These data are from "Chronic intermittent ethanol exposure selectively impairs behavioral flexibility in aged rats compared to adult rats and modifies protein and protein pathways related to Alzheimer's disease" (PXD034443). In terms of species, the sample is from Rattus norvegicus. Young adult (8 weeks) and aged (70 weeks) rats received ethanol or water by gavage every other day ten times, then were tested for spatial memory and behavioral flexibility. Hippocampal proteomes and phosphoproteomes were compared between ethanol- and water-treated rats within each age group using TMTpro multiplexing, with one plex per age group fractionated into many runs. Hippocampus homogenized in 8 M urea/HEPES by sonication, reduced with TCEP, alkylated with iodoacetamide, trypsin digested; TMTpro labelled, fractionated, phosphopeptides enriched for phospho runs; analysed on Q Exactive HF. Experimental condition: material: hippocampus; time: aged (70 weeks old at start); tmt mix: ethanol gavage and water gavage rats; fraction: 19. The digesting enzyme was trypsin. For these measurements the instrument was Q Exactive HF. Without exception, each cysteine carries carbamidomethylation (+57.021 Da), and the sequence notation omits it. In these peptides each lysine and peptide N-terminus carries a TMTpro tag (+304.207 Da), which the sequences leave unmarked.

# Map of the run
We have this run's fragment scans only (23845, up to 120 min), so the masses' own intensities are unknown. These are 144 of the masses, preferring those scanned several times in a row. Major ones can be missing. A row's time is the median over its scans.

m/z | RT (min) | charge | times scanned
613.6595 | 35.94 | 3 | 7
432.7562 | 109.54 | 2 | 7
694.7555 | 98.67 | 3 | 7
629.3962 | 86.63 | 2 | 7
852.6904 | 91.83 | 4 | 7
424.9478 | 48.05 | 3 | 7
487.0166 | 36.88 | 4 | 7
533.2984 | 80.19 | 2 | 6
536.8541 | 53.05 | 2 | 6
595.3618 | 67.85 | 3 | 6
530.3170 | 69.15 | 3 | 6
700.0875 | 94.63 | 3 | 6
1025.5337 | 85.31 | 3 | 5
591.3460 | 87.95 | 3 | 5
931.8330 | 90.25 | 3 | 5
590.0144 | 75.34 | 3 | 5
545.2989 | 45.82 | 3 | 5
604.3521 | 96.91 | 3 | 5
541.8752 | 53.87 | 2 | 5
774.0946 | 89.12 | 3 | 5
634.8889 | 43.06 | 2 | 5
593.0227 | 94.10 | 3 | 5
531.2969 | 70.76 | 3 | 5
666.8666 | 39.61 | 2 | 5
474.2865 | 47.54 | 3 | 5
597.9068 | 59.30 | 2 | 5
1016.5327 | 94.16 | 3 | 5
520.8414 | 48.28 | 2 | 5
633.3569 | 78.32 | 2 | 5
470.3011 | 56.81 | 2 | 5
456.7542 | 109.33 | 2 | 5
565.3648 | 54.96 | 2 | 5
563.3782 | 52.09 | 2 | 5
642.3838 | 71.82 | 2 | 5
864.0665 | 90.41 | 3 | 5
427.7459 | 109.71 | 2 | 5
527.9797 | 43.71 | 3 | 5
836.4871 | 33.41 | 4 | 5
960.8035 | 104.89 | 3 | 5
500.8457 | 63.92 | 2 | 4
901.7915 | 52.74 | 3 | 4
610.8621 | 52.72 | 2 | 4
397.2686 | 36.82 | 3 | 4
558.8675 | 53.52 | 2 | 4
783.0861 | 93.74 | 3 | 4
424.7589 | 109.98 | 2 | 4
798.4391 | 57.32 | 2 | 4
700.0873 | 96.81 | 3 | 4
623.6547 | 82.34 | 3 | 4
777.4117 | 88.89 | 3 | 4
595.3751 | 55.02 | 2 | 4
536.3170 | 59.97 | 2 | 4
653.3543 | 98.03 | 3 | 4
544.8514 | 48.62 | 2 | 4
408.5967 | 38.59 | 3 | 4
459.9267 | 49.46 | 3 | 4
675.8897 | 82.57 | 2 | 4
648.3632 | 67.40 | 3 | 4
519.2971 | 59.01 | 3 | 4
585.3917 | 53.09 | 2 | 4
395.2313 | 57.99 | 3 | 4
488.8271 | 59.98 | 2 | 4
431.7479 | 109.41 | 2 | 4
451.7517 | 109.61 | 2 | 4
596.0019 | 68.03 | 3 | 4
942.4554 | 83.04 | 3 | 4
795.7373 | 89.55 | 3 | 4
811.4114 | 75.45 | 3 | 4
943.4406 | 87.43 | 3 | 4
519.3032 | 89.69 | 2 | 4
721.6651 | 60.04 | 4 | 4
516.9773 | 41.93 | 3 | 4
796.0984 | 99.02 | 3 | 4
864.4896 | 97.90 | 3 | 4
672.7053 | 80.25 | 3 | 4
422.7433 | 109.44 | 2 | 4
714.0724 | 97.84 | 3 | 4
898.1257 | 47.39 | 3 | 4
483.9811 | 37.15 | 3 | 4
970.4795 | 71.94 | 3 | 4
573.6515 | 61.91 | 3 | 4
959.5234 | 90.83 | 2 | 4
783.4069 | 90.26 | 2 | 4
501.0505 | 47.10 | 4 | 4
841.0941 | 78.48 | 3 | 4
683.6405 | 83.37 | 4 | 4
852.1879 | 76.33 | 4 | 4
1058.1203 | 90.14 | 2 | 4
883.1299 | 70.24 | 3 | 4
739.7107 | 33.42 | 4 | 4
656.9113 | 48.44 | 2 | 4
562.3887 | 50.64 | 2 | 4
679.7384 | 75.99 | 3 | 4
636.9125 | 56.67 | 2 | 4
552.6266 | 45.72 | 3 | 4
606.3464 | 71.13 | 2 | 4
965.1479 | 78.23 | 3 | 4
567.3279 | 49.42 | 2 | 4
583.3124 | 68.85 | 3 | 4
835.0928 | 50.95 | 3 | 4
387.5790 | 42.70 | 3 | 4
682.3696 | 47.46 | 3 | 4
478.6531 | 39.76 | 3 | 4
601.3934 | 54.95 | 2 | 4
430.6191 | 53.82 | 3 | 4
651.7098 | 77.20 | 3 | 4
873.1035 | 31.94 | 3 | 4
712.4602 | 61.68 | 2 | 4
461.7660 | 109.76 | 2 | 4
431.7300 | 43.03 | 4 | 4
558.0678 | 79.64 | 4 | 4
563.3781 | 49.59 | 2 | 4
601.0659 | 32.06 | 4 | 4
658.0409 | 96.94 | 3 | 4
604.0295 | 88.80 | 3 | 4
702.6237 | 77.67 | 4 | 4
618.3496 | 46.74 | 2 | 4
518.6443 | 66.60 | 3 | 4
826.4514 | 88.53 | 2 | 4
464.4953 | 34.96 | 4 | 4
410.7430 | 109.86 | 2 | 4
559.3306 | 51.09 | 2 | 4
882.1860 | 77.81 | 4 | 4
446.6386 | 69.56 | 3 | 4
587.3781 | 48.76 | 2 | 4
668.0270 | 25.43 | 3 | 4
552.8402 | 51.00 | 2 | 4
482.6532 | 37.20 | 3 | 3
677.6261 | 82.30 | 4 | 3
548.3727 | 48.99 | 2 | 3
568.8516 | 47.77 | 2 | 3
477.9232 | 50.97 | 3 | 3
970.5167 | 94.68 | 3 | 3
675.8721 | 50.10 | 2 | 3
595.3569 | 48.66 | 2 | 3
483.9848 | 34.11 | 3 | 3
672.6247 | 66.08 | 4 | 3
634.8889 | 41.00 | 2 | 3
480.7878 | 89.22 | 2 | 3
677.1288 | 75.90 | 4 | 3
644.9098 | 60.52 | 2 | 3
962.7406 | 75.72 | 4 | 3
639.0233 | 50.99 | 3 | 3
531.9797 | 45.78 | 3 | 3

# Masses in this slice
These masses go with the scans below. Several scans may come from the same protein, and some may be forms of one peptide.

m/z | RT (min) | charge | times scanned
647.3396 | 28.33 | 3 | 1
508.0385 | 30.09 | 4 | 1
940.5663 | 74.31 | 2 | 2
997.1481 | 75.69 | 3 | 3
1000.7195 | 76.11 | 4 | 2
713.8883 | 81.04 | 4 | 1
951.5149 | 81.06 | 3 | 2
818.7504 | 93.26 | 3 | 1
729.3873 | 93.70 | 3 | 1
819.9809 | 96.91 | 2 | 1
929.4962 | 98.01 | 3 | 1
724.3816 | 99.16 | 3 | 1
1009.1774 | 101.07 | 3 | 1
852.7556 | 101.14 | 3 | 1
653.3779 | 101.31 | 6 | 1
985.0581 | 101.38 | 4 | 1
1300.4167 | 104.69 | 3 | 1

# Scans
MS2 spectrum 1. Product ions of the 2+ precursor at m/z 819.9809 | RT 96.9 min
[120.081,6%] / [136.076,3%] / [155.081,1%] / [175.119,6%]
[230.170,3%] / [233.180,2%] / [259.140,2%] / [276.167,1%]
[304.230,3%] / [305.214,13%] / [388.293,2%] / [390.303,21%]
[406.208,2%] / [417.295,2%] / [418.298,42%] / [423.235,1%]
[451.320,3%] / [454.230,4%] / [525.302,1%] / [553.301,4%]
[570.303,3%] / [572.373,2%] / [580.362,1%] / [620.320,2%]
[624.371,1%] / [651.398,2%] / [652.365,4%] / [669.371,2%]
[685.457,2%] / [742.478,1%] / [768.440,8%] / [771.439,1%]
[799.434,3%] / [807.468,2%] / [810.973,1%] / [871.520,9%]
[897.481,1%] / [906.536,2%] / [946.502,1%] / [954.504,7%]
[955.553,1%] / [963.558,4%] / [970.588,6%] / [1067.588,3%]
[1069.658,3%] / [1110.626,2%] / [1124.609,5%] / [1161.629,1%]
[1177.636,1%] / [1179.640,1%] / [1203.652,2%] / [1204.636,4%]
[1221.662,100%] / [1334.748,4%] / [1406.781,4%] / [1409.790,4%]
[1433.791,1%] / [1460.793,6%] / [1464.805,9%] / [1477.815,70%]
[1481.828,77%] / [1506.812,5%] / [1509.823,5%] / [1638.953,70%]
Annotated peaks: 175.12 [y1]; 276.17 [y2]; 423.24 [y3]; 570.30 [y4]; 669.37 [y5]; 768.44 [y6]; 897.48 [y7]; 954.50 [y8]; 1067.59 [y9]; 1124.61 [y10]; 1221.66 [y11]; 418.30 [b1]; 572.37 [b3]; 685.46 [b4]; 742.48 [b5]; 871.52 [b6]; 970.59 [b7]; 1069.66 [b8]; 259.14 [y2-NH3]; 406.21 [y3-NH3]; 1203.65 [y11-H2O]; 1204.64 [y11-NH3]; 390.30 [a1]; 810.97 [precursor-H2O²⁺]; 1638.95 [precursor]; 155.08 [PG internal]; 454.23 [PGLGE internal]; 553.30 [PGLGEV internal]; 120.08 [Imm-F]; 305.21 [intact tag]
Best match: LPGLGEVVFFTR (prob. 0.99)

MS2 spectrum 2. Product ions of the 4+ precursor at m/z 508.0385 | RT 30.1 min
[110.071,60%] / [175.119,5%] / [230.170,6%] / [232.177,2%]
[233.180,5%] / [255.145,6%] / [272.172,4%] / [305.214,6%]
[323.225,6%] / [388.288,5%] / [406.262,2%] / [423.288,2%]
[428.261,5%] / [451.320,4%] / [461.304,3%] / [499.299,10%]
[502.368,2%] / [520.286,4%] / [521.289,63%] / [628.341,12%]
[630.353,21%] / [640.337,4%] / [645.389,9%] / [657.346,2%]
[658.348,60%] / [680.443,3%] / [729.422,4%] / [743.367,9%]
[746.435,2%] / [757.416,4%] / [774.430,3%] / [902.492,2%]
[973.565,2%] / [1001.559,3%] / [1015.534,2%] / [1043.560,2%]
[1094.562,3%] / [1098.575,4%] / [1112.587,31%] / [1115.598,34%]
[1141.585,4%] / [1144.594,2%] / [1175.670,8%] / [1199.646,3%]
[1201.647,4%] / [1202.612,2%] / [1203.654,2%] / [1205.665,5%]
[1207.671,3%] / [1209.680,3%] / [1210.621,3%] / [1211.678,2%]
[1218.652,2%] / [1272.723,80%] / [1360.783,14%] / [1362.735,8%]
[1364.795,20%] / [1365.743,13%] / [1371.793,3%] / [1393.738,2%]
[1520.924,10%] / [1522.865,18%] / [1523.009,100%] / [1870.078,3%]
Annotated peaks: 175.12 [y1]; 272.17 [y2]; 428.26 [y4]; 499.30 [y5]; 628.34 [y6]; 743.37 [y7]; 1175.67 [y8]; 1272.72 [y9]; 1371.79 [y10]; 406.26 [b1]; 521.29 [b2]; 658.35 [b3]; 757.42 [b4]; 255.15 [y2-NH3]; 640.34 [b3-H2O]; 630.35 [a3]; 729.42 [a4]; 645.39 [PKD internal]; 774.43 [PKDE internal]; 902.49 [PKDEAG internal]; 110.07 [Imm-H]; 305.21 [intact tag]
Best match: TN[+0.9840]HVPKDEAGVPR (prob. 0.99)

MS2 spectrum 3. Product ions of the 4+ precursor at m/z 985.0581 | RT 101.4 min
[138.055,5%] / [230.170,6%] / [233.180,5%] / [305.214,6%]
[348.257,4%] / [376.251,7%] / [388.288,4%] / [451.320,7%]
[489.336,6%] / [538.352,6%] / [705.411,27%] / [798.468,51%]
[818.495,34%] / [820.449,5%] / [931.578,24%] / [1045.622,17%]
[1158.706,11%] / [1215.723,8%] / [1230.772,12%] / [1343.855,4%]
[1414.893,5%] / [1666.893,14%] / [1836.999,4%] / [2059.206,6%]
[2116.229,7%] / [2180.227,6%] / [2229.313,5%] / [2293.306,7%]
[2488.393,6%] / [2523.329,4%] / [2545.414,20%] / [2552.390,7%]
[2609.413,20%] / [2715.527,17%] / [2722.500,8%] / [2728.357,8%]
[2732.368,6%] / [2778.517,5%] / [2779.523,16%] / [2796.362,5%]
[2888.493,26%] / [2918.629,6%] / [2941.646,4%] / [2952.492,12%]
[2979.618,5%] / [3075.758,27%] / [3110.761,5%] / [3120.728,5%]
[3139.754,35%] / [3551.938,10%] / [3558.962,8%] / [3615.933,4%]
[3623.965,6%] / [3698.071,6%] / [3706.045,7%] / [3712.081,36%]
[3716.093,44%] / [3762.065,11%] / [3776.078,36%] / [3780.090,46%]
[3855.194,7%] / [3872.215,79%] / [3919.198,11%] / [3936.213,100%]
Annotated peaks: 451.32 [y1]; 538.35 [y2]; 798.47 [y4]; 1230.77 [y5]; 1343.86 [y6]; 1414.89 [y7]; 2552.39 [y18]; 2609.41 [y19]; 2722.50 [y20]; 2779.52 [y21]; 376.25 [b1]; 489.34 [b2]; 705.41 [b4]; 818.50 [b5]; 931.58 [b6]; 1045.62 [b7]; 1158.71 [b8]; 1215.72 [b9]; 1666.89 [b14]; 1837.00 [b16]; 2523.33 [b22]; 3139.75 [b25]; 2488.39 [y18-CH4SO]; 2545.41 [y19-CH4SO]; 2715.53 [y21-CH4SO]; 3075.76 [b25-CH4SO]; 348.26 [a1]; 305.21 [intact tag]
Best match: AITDIINIGIGGSDLGPLM[+15.9949]VTEALKPYSK, carrying a sodium ion in place of a proton (+21.982 Da) at an undetermined site (prob. 0.80) / AITDIINIGIGGSDLGP[+15.9949]LMVTEALKPYSK and a sodium ion in place of a proton (+21.982 Da), position not fixed by the fragments (prob. 0.10)
The fragments leave the site open.

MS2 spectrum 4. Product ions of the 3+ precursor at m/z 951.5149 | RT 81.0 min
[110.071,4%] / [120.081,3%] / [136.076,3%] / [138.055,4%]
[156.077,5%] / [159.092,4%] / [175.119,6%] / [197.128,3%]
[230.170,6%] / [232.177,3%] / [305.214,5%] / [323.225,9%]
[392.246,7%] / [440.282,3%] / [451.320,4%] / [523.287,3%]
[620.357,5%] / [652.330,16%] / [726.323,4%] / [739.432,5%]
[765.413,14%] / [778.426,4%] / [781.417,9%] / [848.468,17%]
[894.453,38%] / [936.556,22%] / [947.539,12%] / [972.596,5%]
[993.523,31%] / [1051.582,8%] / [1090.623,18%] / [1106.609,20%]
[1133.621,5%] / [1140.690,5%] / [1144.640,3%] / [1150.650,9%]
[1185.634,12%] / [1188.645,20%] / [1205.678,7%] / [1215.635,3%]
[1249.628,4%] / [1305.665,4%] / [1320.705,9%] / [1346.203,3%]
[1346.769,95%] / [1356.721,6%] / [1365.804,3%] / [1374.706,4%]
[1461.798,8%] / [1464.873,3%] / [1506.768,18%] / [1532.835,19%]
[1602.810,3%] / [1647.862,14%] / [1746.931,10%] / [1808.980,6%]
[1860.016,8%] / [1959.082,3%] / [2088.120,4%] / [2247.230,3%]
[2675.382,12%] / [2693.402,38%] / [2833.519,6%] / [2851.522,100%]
Annotated peaks: 175.12 [y1]; 936.56 [y5]; 1051.58 [y6]; 1150.65 [y7]; 1346.77 [y9]; 1461.80 [y10]; 1532.84 [y11]; 1647.86 [y12]; 1746.93 [y13]; 1860.02 [y14]; 1959.08 [y15]; 2088.12 [y16]; 392.25 [b1]; 523.29 [b2]; 652.33 [b3]; 765.41 [b4]; 894.45 [b5]; 993.52 [b6]; 1106.61 [b7]; 1205.68 [b8]; 1320.71 [b9]; 1506.77 [b11]; 1133.62 [y7-NH3]; 197.13 [PV internal]; 305.21 [intact tag]
Best match: SMEIEVLVDADPVVDNSQKR (prob. 0.99)

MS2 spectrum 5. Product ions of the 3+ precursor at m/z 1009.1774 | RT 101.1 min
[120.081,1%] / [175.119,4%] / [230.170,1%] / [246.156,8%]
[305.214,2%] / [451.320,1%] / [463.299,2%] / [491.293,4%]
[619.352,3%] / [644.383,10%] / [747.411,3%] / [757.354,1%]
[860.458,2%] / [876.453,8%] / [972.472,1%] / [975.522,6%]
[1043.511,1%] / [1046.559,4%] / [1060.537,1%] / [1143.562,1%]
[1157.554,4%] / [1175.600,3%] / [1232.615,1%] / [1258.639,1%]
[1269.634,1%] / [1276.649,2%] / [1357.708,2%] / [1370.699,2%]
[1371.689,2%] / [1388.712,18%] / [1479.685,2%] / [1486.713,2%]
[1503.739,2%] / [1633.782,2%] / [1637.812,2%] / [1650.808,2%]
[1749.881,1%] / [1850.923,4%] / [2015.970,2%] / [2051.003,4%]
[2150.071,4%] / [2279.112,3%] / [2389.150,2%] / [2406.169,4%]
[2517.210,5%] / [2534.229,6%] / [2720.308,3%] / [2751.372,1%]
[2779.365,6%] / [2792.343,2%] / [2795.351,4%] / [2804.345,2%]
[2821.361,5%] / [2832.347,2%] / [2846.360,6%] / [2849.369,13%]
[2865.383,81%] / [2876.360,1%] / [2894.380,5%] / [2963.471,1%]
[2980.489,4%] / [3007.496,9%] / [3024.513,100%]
Annotated peaks: 175.12 [y1]; 246.16 [y2]; 644.38 [y5]; 860.46 [y7]; 1060.54 [y9]; 1388.71 [y12]; 1503.74 [y13]; 1650.81 [y14]; 1749.88 [y15]; 1850.92 [y16]; 2051.00 [y18]; 2150.07 [y19]; 2279.11 [y20]; 491.29 [b1]; 619.35 [b2]; 747.41 [b3]; 876.45 [b4]; 975.52 [b5]; 1046.56 [b6]; 1175.60 [b7]; 1276.65 [b8]; 1637.81 [b11]; 1269.63 [b19²⁺]; 972.47 [y8-NH3]; 1043.51 [y9-NH3]; 1157.55 [y10-NH3]; 1370.70 [y12-H2O]; 1371.69 [y12-NH3]; 1486.71 [y13-NH3]; 1633.78 [y14-NH3]; 2389.15 [y21-H2O]; 2517.21 [y22-H2O]; 1258.64 [b8-H2O]; 1357.71 [b9-H2O]; 463.30 [a1]; 120.08 [Imm-F]; 305.21 [intact tag]
Best match: WQQEVAETVFDTINAETDRLEAR (prob. 0.99)

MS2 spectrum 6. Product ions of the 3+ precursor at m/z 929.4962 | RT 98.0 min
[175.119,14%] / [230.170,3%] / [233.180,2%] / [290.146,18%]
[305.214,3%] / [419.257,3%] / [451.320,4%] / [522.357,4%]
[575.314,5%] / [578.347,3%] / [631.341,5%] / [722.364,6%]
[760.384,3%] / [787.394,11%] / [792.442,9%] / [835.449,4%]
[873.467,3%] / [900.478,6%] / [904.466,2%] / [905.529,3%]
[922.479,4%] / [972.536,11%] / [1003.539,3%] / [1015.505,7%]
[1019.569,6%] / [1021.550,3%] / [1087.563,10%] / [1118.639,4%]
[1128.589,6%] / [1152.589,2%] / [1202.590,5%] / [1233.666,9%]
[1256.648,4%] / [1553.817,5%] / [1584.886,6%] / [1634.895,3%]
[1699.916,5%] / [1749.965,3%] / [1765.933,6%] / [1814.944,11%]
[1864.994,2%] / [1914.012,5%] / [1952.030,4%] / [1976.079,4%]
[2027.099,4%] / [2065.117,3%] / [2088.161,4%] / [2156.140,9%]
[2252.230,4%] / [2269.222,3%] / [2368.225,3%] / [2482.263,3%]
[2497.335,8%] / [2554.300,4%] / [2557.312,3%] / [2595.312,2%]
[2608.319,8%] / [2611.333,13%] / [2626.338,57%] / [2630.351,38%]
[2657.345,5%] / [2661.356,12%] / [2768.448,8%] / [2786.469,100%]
Annotated peaks: 175.12 [y1]; 290.15 [y2]; 631.34 [y5]; 760.38 [y6]; 873.47 [y7]; 972.54 [y8]; 1087.56 [y9]; 1202.59 [y10]; 1634.90 [y11]; 1765.93 [y12]; 1864.99 [y13]; 1952.03 [y14]; 2065.12 [y15]; 2368.23 [y18]; 419.26 [b1]; 722.36 [b4]; 835.45 [b5]; 922.48 [b6]; 1021.55 [b7]; 1152.59 [b8]; 1584.89 [b9]; 1699.92 [b10]; 1814.94 [b11]; 1914.01 [b12]; 2027.10 [b13]; 2156.14 [b14]; 2269.22 [b15]; 2497.34 [b17]; 575.31 [b3-H2O]; 904.47 [b6-H2O]; 1003.54 [b7-H2O]; 2786.47 [precursor]; 305.21 [intact tag]
Best match: NSSELSVMKDDVLEILDDR (prob. 0.99)

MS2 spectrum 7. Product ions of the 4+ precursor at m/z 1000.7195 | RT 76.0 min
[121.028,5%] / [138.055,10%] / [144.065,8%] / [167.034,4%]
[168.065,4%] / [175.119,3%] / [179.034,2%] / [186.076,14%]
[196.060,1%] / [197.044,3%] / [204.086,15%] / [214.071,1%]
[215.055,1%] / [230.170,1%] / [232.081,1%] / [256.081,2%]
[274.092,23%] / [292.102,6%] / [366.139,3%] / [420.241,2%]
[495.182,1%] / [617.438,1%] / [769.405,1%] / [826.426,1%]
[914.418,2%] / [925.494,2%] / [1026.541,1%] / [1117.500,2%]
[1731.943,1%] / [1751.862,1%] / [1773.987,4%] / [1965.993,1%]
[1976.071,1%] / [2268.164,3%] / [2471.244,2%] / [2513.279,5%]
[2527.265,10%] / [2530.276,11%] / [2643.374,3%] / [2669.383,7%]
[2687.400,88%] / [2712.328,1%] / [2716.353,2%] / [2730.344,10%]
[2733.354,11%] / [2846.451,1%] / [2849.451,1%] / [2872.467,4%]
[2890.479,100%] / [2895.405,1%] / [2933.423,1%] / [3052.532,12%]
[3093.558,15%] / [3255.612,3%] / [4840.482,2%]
Annotated peaks: 175.12 [y1]; 914.42 [y8]; 2268.16 [y18]; 420.24 [b1]; 769.41 [b4]; 826.43 [b5]; 925.49 [b6]; 1026.54 [b7]; 1773.99 [b11]; 1976.07 [b13]; 2513.28 [b18]; 138.06 [ox HexNAc fragment]; 144.07 [ox HexNAc fragment]; 168.07 [ox HexNAc-2H2O]; 186.08 [ox HexNAc-H2O]; 204.09 [ox HexNAc]; 274.09 [ox NeuAc-H2O]; 292.10 [ox NeuAc]; 366.14 [ox HexHexNAc]; 2687.40 [Y0]; 2890.48 [Y1]
Best match: DTTFGVTLSKDTTFSSTDR plus O-linked sugar of composition HexNAc2Hex2NeuAc2 (+1312.455 Da), site not determined (prob. 0.90)

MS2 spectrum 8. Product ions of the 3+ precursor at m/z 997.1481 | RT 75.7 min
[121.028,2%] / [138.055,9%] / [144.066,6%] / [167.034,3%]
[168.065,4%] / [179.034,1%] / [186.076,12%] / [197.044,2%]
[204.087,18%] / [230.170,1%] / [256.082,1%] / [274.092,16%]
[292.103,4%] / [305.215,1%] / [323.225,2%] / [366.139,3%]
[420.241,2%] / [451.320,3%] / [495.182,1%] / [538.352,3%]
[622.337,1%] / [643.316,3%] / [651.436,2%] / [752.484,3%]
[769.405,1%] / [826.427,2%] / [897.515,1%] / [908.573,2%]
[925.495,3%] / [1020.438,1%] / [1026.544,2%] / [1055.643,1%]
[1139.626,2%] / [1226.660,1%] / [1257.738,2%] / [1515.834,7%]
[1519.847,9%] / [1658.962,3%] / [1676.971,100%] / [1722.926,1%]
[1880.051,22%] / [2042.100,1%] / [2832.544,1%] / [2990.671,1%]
Annotated peaks: 451.32 [y1]; 538.35 [y2]; 651.44 [y3]; 752.48 [y4]; 908.57 [y6]; 1055.64 [y7]; 1257.74 [y9]; 420.24 [b1]; 622.34 [b3]; 769.41 [b4]; 826.43 [b5]; 925.50 [b6]; 1026.54 [b7]; 1139.63 [b8]; 1226.66 [b9]; 138.06 [ox HexNAc fragment]; 144.07 [ox HexNAc fragment]; 168.07 [ox HexNAc-2H2O]; 186.08 [ox HexNAc-H2O]; 204.09 [ox HexNAc]; 274.09 [ox NeuAc-H2O]; 292.10 [ox NeuAc]; 366.14 [ox HexHexNAc]; 1676.97 [Y0]; 1880.05 [Y1]; 305.22 [intact tag]
Best match: DTTFGVTLSK and O-linked sugar of composition HexNAc2Hex2NeuAc2 (+1312.455 Da), position not fixed by the fragments (prob. 0.90)

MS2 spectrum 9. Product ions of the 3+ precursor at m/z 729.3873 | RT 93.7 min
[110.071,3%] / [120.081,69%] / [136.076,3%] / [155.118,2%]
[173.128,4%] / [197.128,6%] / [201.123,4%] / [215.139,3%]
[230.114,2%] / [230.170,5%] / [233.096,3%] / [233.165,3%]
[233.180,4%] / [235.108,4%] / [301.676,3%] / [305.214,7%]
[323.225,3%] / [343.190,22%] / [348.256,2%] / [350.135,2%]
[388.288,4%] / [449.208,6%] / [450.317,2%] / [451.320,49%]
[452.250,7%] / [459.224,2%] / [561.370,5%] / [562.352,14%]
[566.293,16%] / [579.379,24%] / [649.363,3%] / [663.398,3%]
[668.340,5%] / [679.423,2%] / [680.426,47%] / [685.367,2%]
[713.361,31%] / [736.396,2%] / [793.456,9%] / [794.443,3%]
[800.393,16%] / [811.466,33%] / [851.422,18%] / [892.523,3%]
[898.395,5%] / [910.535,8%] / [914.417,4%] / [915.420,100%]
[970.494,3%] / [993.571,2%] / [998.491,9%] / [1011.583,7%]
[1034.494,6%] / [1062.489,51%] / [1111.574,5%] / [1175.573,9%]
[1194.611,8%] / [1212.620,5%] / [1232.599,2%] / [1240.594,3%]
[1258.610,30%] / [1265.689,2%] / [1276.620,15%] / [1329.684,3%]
Annotated peaks: 451.32 [y1]; 579.38 [y2]; 680.43 [y3]; 811.47 [y4]; 910.54 [y5]; 1011.58 [y6]; 452.25 [b1]; 566.29 [b2]; 713.36 [b3]; 800.39 [b4]; 915.42 [b5]; 1062.49 [b6]; 1175.57 [b7]; 1276.62 [b8]; 561.37 [y2-H2O]; 562.35 [y2-NH3]; 663.40 [y3-NH3]; 793.46 [y4-H2O]; 794.44 [y4-NH3]; 892.52 [y5-H2O]; 993.57 [y6-H2O]; 649.36 [b3-CH4SO]; 736.40 [b4-CH4SO]; 851.42 [b5-CH4SO]; 898.40 [b5-NH3]; 998.49 [b6-CH4SO]; 1111.57 [b7-CH4SO]; 1212.62 [b8-CH4SO]; 1258.61 [b8-H2O]; 685.37 [a3]; 1034.49 [a6]; 173.13 [TV-CO internal]; 197.13 [LT-H2O internal]; 201.12 [TV internal]; 215.14 [LT internal]; 230.11 [TQ internal]; 233.10 [MT internal]; 235.11 [FS internal]; 350.14 [FSD internal]; 120.08 [Imm-F]; 305.21 [intact tag]
Best match: M[+15.9949]NFSDFLTVMTQK (prob. 0.99)

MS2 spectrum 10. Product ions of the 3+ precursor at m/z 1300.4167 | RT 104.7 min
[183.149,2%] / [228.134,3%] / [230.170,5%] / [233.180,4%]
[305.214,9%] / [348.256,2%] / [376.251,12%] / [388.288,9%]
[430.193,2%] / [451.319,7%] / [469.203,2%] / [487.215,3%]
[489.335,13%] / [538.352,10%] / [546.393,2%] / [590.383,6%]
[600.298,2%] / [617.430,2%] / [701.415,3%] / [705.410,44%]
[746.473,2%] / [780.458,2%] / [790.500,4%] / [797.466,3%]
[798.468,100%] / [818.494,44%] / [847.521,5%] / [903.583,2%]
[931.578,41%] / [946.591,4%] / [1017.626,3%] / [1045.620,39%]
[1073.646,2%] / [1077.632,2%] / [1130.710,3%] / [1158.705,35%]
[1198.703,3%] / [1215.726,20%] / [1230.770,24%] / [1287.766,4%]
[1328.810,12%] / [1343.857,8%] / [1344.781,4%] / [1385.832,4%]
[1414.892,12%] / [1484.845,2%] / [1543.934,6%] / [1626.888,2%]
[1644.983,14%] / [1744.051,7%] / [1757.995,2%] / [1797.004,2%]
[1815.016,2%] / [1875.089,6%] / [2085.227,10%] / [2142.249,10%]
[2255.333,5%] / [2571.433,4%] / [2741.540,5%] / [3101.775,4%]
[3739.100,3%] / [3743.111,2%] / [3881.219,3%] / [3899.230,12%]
Annotated peaks: 451.32 [y1]; 538.35 [y2]; 701.42 [y3]; 798.47 [y4]; 1230.77 [y5]; 1343.86 [y6]; 1414.89 [y7]; 1543.93 [y8]; 1644.98 [y9]; 1744.05 [y10]; 1875.09 [y11]; 2085.23 [y13]; 2142.25 [y14]; 2255.33 [y15]; 2571.43 [y19]; 2741.54 [y21]; 1484.85 [y23²⁺]; 376.25 [b1]; 489.34 [b2]; 590.38 [b3]; 705.41 [b4]; 818.49 [b5]; 931.58 [b6]; 1045.62 [b7]; 1158.71 [b8]; 1215.73 [b9]; 1328.81 [b10]; 1385.83 [b11]; 1758.00 [b15]; 1815.02 [b16]; 3101.78 [b25]; 780.46 [y4-H2O]; 1198.70 [b9-NH3]; 1626.89 [b14-H2O]; 1797.00 [b16-H2O]; 348.26 [a1]; 790.50 [a5]; 903.58 [a6]; 1017.63 [a7]; 1130.71 [a8]; 3899.23 [precursor]; 228.13 [IN internal]; 546.39 [LK internal]; 617.43 [ALK internal]; 746.47 [EALK internal]; 305.21 [intact tag]
Best match: AITDIINIGIGGSDLGPLMVTEALKPYSK (prob. 0.99)

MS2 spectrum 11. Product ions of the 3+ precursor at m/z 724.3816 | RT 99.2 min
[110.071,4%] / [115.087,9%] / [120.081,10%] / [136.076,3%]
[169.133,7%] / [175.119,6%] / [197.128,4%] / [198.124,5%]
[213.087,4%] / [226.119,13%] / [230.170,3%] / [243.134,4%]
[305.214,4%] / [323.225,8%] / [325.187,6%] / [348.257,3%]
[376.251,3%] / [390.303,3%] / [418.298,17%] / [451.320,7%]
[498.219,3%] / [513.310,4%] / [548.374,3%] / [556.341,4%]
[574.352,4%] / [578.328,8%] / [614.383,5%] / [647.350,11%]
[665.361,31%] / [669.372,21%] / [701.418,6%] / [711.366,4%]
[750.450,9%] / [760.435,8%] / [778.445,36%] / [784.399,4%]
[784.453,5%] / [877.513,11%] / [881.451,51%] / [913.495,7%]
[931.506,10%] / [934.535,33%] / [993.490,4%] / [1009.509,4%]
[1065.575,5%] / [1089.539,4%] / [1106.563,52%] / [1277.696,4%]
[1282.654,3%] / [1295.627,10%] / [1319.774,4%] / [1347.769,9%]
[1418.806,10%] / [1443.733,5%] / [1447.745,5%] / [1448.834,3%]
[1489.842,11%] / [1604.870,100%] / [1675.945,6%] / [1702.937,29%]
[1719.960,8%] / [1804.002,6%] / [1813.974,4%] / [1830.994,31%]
Annotated peaks: 175.12 [y1]; 669.37 [y5]; 784.40 [y6]; 881.45 [y7]; 1009.51 [y8]; 1106.56 [y9]; 418.30 [b1]; 578.33 [b2]; 665.36 [b3]; 778.45 [b4]; 877.51 [b5]; 934.54 [b6]; 1065.58 [b7]; 1089.54 [y9-NH3]; 647.35 [b3-H2O]; 760.44 [b4-H2O]; 390.30 [a1]; 750.45 [a4]; 198.12 [PQ-CO internal]; 213.09 [PD internal]; 226.12 [PQ internal]; 120.08 [Imm-F]; 305.21 [intact tag]
Best match: ICSLVGMPQPDFSFLR (prob. 0.99)

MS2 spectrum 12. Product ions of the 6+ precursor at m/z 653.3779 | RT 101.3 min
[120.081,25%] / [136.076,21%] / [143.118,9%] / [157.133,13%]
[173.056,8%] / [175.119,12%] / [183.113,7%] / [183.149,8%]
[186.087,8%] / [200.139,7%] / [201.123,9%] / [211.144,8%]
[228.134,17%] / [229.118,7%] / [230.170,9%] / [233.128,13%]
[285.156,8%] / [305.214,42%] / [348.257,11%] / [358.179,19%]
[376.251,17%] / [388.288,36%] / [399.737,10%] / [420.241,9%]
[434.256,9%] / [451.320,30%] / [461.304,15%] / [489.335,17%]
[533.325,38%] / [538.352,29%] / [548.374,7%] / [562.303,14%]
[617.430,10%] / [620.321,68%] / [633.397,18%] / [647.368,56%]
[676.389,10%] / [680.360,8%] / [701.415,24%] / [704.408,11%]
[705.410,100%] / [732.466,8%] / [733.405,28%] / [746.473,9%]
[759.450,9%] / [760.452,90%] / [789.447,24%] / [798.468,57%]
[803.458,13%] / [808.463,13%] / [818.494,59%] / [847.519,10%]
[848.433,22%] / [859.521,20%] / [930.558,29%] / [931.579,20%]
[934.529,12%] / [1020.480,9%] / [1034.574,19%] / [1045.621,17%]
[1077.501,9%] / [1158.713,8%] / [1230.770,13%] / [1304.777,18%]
Against scan 10, the neutral mass is about 16.00 Da heavier. Recurring here: scan 10's b6, b7, b8, y1, y2, y3, y4 and y5.
Annotated peaks: 451.32 [y1]; 538.35 [y2]; 701.42 [y3]; 798.47 [y4]; 399.74 [y4²⁺]; 1230.77 [y5]; 376.25 [b1]; 489.34 [b2]; 705.41 [b4]; 818.49 [b5]; 931.58 [b6]; 1045.62 [b7]; 1158.71 [b8]; 348.26 [a1]; 228.13 [GIG internal]; 285.16 [NIG internal]; 358.18 [PLM[+15.9949] internal]; 617.43 [ALK internal]; 746.47 [EALK internal]; 136.08 [Imm-Y]; 305.21 [intact tag]
Best match: AITDIINIGIGGSDLGPLM[+15.9949]VTEALKPYSK (prob. 0.90)

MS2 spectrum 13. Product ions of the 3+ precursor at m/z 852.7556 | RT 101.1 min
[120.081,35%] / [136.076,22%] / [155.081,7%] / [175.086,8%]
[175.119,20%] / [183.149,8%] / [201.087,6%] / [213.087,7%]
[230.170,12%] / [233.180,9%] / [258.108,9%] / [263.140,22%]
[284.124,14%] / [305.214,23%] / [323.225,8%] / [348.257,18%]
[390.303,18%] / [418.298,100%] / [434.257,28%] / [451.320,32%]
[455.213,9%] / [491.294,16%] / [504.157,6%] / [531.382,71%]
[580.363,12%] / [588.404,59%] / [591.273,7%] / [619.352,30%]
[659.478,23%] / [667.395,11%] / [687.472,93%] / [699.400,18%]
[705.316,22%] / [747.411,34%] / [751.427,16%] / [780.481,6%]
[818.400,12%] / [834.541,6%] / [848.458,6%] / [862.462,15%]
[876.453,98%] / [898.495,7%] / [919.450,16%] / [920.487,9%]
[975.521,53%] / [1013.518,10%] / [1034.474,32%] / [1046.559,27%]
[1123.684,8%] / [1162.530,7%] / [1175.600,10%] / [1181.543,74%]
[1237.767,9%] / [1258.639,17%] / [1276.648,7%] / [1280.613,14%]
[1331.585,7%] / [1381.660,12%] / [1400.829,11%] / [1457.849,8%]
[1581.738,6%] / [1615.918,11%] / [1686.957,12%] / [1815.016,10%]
Relative to scan 5, the neutral mass is about 469.27 Da lighter. The peaks in common include scan 5's b2, b3, b4, b5, b6, b7, b8 and y1. Moved by the same mass: that scan's y9 to 591.27 (y5 here), y12 to 919.45 (y8 here), y13 to 1034.47 (y9 here), y14 to 1181.54 (y10 here), y15 to 1280.61 (y11 here).
Annotated peaks: 175.12 [y1]; 591.27 [y5]; 705.32 [y6]; 818.40 [y7]; 919.45 [y8]; 1034.47 [y9]; 1181.54 [y10]; 1280.61 [y11]; 1381.66 [y12]; 1581.74 [y14]; 491.29 [b1]; 619.35 [b2]; 747.41 [b3]; 876.45 [b4]; 975.52 [b5]; 1046.56 [b6]; 1175.60 [b7]; 1276.65 [b8]; 1258.64 [b8-H2O]; 848.46 [a4]; 201.09 [AE internal]; 258.11 [QE internal]; 120.08 [Imm-F]; 305.21 [intact tag]
Best match: WQQEVAETVFDTINAETDR (prob. 0.99)

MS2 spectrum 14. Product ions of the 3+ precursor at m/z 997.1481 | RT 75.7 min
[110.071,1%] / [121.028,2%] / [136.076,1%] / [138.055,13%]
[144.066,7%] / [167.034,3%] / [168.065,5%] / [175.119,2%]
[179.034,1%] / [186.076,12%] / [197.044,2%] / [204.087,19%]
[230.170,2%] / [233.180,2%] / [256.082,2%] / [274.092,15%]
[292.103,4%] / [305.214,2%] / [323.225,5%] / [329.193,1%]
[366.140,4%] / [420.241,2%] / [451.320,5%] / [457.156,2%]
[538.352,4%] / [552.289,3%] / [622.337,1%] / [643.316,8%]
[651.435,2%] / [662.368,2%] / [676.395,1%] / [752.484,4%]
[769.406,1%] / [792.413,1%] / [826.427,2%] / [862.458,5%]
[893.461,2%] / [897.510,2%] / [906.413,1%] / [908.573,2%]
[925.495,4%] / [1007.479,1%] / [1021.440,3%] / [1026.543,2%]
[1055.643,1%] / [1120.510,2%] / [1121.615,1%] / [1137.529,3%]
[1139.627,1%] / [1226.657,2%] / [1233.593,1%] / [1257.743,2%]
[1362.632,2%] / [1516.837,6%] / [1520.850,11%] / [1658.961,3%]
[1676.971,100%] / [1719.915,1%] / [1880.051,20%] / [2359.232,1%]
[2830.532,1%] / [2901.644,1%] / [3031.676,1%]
Annotated peaks: 451.32 [y1]; 538.35 [y2]; 651.44 [y3]; 752.48 [y4]; 908.57 [y6]; 1055.64 [y7]; 1257.74 [y9]; 420.24 [b1]; 622.34 [b3]; 769.41 [b4]; 826.43 [b5]; 925.50 [b6]; 1026.54 [b7]; 1139.63 [b8]; 1226.66 [b9]; 1121.62 [b8-H2O]; 138.06 [ox HexNAc fragment]; 144.07 [ox HexNAc fragment]; 168.07 [ox HexNAc-2H2O]; 186.08 [ox HexNAc-H2O]; 204.09 [ox HexNAc]; 274.09 [ox NeuAc-H2O]; 292.10 [ox NeuAc]; 366.14 [ox HexHexNAc]; 1676.97 [Y0]; 1880.05 [Y1]; 305.21 [intact tag]
Best match: DTTFGVTLSK plus O-linked sugar of composition HexNAc2Hex2NeuAc2 (+1312.455 Da), site not determined (prob. 0.90)

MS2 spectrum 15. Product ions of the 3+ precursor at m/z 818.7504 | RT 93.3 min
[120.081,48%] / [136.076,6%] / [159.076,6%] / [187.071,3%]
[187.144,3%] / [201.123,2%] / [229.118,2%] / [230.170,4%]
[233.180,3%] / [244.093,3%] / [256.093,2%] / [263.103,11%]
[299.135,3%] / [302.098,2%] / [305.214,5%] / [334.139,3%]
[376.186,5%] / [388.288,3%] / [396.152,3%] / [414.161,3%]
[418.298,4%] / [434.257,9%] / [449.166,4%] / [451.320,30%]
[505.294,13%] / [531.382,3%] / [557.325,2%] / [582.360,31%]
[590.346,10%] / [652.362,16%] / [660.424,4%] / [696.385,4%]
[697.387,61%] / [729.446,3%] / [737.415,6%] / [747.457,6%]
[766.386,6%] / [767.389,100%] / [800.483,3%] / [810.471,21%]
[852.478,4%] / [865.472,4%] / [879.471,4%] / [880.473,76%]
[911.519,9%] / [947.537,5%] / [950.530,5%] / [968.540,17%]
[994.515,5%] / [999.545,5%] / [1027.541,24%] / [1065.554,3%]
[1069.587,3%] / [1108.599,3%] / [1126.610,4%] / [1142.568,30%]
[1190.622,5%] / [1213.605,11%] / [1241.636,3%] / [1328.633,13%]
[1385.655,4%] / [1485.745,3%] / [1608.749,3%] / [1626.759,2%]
Annotated peaks: 451.32 [y1]; 582.36 [y2]; 697.39 [y3]; 810.47 [y4]; 911.52 [y5]; 968.54 [y6]; 1069.59 [y7]; 1126.61 [y8]; 1241.64 [y9]; 434.26 [b1]; 505.29 [b2]; 652.36 [b3]; 767.39 [b4]; 880.47 [b5]; 1027.54 [b6]; 1142.57 [b7]; 1213.61 [b8]; 1328.63 [b9]; 1385.66 [b10]; 950.53 [y6-H2O]; 1108.60 [y8-H2O]; 1626.76 [b13-H2O]; 852.48 [a5]; 999.55 [a6]; 159.08 [GT internal]; 187.07 [DA internal]; 201.12 [DL-CO internal]; 229.12 [DL internal]; 244.09 [ADG internal]; 263.10 [FD internal]; 302.10 [DAD internal]; 334.14 [AFD internal]; 376.19 [FDL internal]; 449.17 [FDAD internal]; 120.08 [Imm-F]; 305.21 [intact tag]
Best match: EAFDLFDADGTGTIDMK (prob. 0.99)

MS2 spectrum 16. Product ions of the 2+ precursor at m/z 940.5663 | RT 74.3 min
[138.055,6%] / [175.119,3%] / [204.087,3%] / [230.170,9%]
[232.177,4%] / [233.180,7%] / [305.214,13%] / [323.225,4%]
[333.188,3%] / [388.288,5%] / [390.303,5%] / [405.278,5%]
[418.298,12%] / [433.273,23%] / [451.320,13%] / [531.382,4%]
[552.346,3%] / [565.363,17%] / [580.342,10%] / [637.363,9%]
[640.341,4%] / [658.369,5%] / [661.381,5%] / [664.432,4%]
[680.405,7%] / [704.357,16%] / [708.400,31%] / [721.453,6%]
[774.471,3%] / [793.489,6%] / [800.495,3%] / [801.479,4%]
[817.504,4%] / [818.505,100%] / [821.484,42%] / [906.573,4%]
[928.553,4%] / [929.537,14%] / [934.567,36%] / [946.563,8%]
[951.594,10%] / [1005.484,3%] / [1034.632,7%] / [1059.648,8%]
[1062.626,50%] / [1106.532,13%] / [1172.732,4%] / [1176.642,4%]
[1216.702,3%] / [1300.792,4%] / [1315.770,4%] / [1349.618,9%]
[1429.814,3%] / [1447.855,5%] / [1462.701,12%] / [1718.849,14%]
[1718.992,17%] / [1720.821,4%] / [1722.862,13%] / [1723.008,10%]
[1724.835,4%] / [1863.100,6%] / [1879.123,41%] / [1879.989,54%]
Annotated peaks: 451.32 [y1]; 565.36 [y2]; 664.43 [y3]; 721.45 [y4]; 818.51 [y5]; 946.56 [y6]; 1059.65 [y7]; 1172.73 [y8]; 1300.79 [y10]; 1447.86 [y11]; 433.27 [b1]; 580.34 [b2]; 637.36 [b3]; 708.40 [b4]; 821.48 [b5]; 934.57 [b6]; 1062.63 [b7]; 1216.70 [b9]; 1315.77 [b10]; 1429.81 [b11]; 801.48 [y5-NH3]; 929.54 [y6-NH3]; 405.28 [a1]; 552.35 [a2]; 680.41 [a4]; 793.49 [a5]; 906.57 [a6]; 1034.63 [a7]; 305.21 [intact tag]
Best match: QFGALLQPGVNK (prob. 0.99)

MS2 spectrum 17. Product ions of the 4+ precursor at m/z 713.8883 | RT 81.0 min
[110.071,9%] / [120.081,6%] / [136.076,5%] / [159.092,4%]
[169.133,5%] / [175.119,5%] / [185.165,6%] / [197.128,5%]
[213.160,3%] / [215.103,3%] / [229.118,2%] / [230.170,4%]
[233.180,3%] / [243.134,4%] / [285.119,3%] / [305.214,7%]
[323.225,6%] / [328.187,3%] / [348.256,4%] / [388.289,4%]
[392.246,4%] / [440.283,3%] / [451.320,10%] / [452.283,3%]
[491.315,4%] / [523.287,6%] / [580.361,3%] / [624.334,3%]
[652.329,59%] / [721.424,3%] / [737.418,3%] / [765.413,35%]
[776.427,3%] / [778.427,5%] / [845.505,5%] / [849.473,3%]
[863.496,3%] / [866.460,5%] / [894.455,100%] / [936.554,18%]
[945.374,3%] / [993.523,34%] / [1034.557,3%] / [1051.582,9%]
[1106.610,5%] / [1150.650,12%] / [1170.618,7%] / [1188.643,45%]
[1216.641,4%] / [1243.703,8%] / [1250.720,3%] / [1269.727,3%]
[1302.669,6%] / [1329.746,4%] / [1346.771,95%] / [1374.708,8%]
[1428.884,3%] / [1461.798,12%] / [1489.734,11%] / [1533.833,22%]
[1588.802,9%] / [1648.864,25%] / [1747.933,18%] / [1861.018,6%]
The same neutral mass as scan 4, at another charge and at about the same time. Shared peaks include that scan's b6, b7, y1, y5, y6, y7, y9 and y10.
Annotated peaks: 175.12 [y1]; 936.55 [y5]; 1051.58 [y6]; 1150.65 [y7]; 1346.77 [y9]; 1461.80 [y10]; 392.25 [b1]; 523.29 [b2]; 652.33 [b3]; 765.41 [b4]; 894.46 [b5]; 993.52 [b6]; 1106.61 [b7]; 1034.56 [y6-NH3]; 1329.75 [y9-NH3]; 624.33 [a3]; 737.42 [a4]; 866.46 [a5]; 169.13 [PV-CO internal]; 185.17 [VL-CO internal]; 197.13 [PV internal]; 213.16 [VL internal]; 215.10 [VD internal]; 229.12 [EV internal]; 243.13 [EI internal]; 328.19 [LVD internal]; 305.21 [intact tag]
Best match: SMEIEVLVDADPVVDNSQKR (prob. 0.99)

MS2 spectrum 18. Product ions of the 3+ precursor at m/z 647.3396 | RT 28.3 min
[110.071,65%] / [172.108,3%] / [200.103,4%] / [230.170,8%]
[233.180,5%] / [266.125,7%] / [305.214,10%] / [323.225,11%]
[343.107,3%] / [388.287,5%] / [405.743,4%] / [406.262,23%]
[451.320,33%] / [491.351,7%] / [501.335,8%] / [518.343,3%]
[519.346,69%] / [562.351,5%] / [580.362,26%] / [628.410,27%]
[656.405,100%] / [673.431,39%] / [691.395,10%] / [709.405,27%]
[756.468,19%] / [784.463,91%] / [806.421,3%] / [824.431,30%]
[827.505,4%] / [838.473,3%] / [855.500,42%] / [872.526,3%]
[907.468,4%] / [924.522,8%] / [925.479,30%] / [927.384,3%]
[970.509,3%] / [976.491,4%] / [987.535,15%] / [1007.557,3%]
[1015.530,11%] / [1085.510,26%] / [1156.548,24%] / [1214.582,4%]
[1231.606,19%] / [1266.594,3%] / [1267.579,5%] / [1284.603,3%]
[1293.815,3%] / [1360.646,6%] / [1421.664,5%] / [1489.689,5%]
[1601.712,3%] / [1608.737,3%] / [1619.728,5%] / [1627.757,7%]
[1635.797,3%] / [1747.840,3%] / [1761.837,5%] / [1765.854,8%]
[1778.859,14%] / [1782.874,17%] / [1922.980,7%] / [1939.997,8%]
Annotated peaks: 451.32 [y1]; 580.36 [y2]; 709.41 [y3]; 824.43 [y4]; 925.48 [y5]; 1085.51 [y6]; 1156.55 [y7]; 1284.60 [y8]; 1421.66 [y9]; 406.26 [b1]; 519.35 [b2]; 656.41 [b3]; 784.46 [b4]; 855.50 [b5]; 1015.53 [b6]; 1231.61 [b8]; 1360.65 [b9]; 1489.69 [b10]; 562.35 [y2-H2O]; 691.40 [y3-H2O]; 806.42 [y4-H2O]; 907.47 [y5-H2O]; 1266.59 [y8-H2O]; 1267.58 [y8-NH3]; 501.34 [b2-H2O]; 838.47 [b5-NH3]; 1214.58 [b8-NH3]; 491.35 [a2]; 628.41 [a3]; 756.47 [a4]; 827.51 [a5]; 987.54 [a6]; 970.51 [precursor²⁺]; 1940.00 [precursor]; 172.11 [QA-CO internal]; 200.10 [QA internal]; 266.13 [HQ internal]; 110.07 [Imm-H]; 305.21 [intact tag]
Best match: TLHQACTDEEK (prob. 0.99)

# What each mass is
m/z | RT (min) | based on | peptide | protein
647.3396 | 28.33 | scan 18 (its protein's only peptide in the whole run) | TLHQACTDEEK | Dnaaf5 (rests on one peptide)
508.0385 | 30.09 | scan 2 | TN[+0.9840]HVPKDEAGVPR | Ppfia3
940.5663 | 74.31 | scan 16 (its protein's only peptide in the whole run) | QFGALLQPGVNK | Hcn2 (rests on one peptide)
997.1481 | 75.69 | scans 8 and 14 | DTTFGVTLSK with O-linked sugar of composition HexNAc2Hex2NeuAc2 (+1312.455 Da) (unlocalised) | Omg
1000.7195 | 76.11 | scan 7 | DTTFGVTLSKDTTFSSTDR and O-linked sugar of composition HexNAc2Hex2NeuAc2 (+1312.455 Da), position not fixed by the fragments | Omg
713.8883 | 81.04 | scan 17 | SMEIEVLVDADPVVDNSQKR | Acot7
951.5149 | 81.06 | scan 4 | SMEIEVLVDADPVVDNSQKR | Acot7
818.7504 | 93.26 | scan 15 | EAFDLFDADGTGTIDMK | Cetn2
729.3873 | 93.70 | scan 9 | M[+15.9949]NFSDFLTVMTQK | Cetn2
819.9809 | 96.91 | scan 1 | LPGLGEVVFFTR | Atg9a
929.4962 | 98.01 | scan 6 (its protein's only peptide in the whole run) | NSSELSVMKDDVLEILDDR | Eps8 (rests on one peptide)
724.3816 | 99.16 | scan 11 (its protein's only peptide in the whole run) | ICSLVGMPQPDFSFLR | Xrn1 (rests on one peptide)
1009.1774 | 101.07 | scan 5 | WQQEVAETVFDTINAETDRLEAR | Grk2
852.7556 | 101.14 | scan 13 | WQQEVAETVFDTINAETDR | Grk2
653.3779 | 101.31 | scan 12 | AITDIINIGIGGSDLGPLM[+15.9949]VTEALKPYSK | Gpi
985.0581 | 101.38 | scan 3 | AITDIINIGIGGSDLGPLM[+15.9949]VTEALKPYSK and a sodium ion in place of a proton (+21.982 Da), position not fixed by the fragments (site uncertain) | Gpi
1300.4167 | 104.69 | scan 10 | AITDIINIGIGGSDLGPLMVTEALKPYSK | Gpi

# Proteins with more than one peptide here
- Scans 5 and 13: 2 peptides of Beta-adrenergic receptor kinase 1 (Grk2, P26817). These scans cover residues 517-539 of its 689 residues.
- Scans 7, 8 and 14: 2 peptides of Oligodendrocyte-myelin glycoprotein (Omg, F7EYB9). These scans cover residues 314-332 of its 443 residues.
- Scans 9 and 15: 2 peptides of Centrin 2 (Cetn2, G3V9W0). These scans cover residues 198-214 and 247-259 of its 335 residues.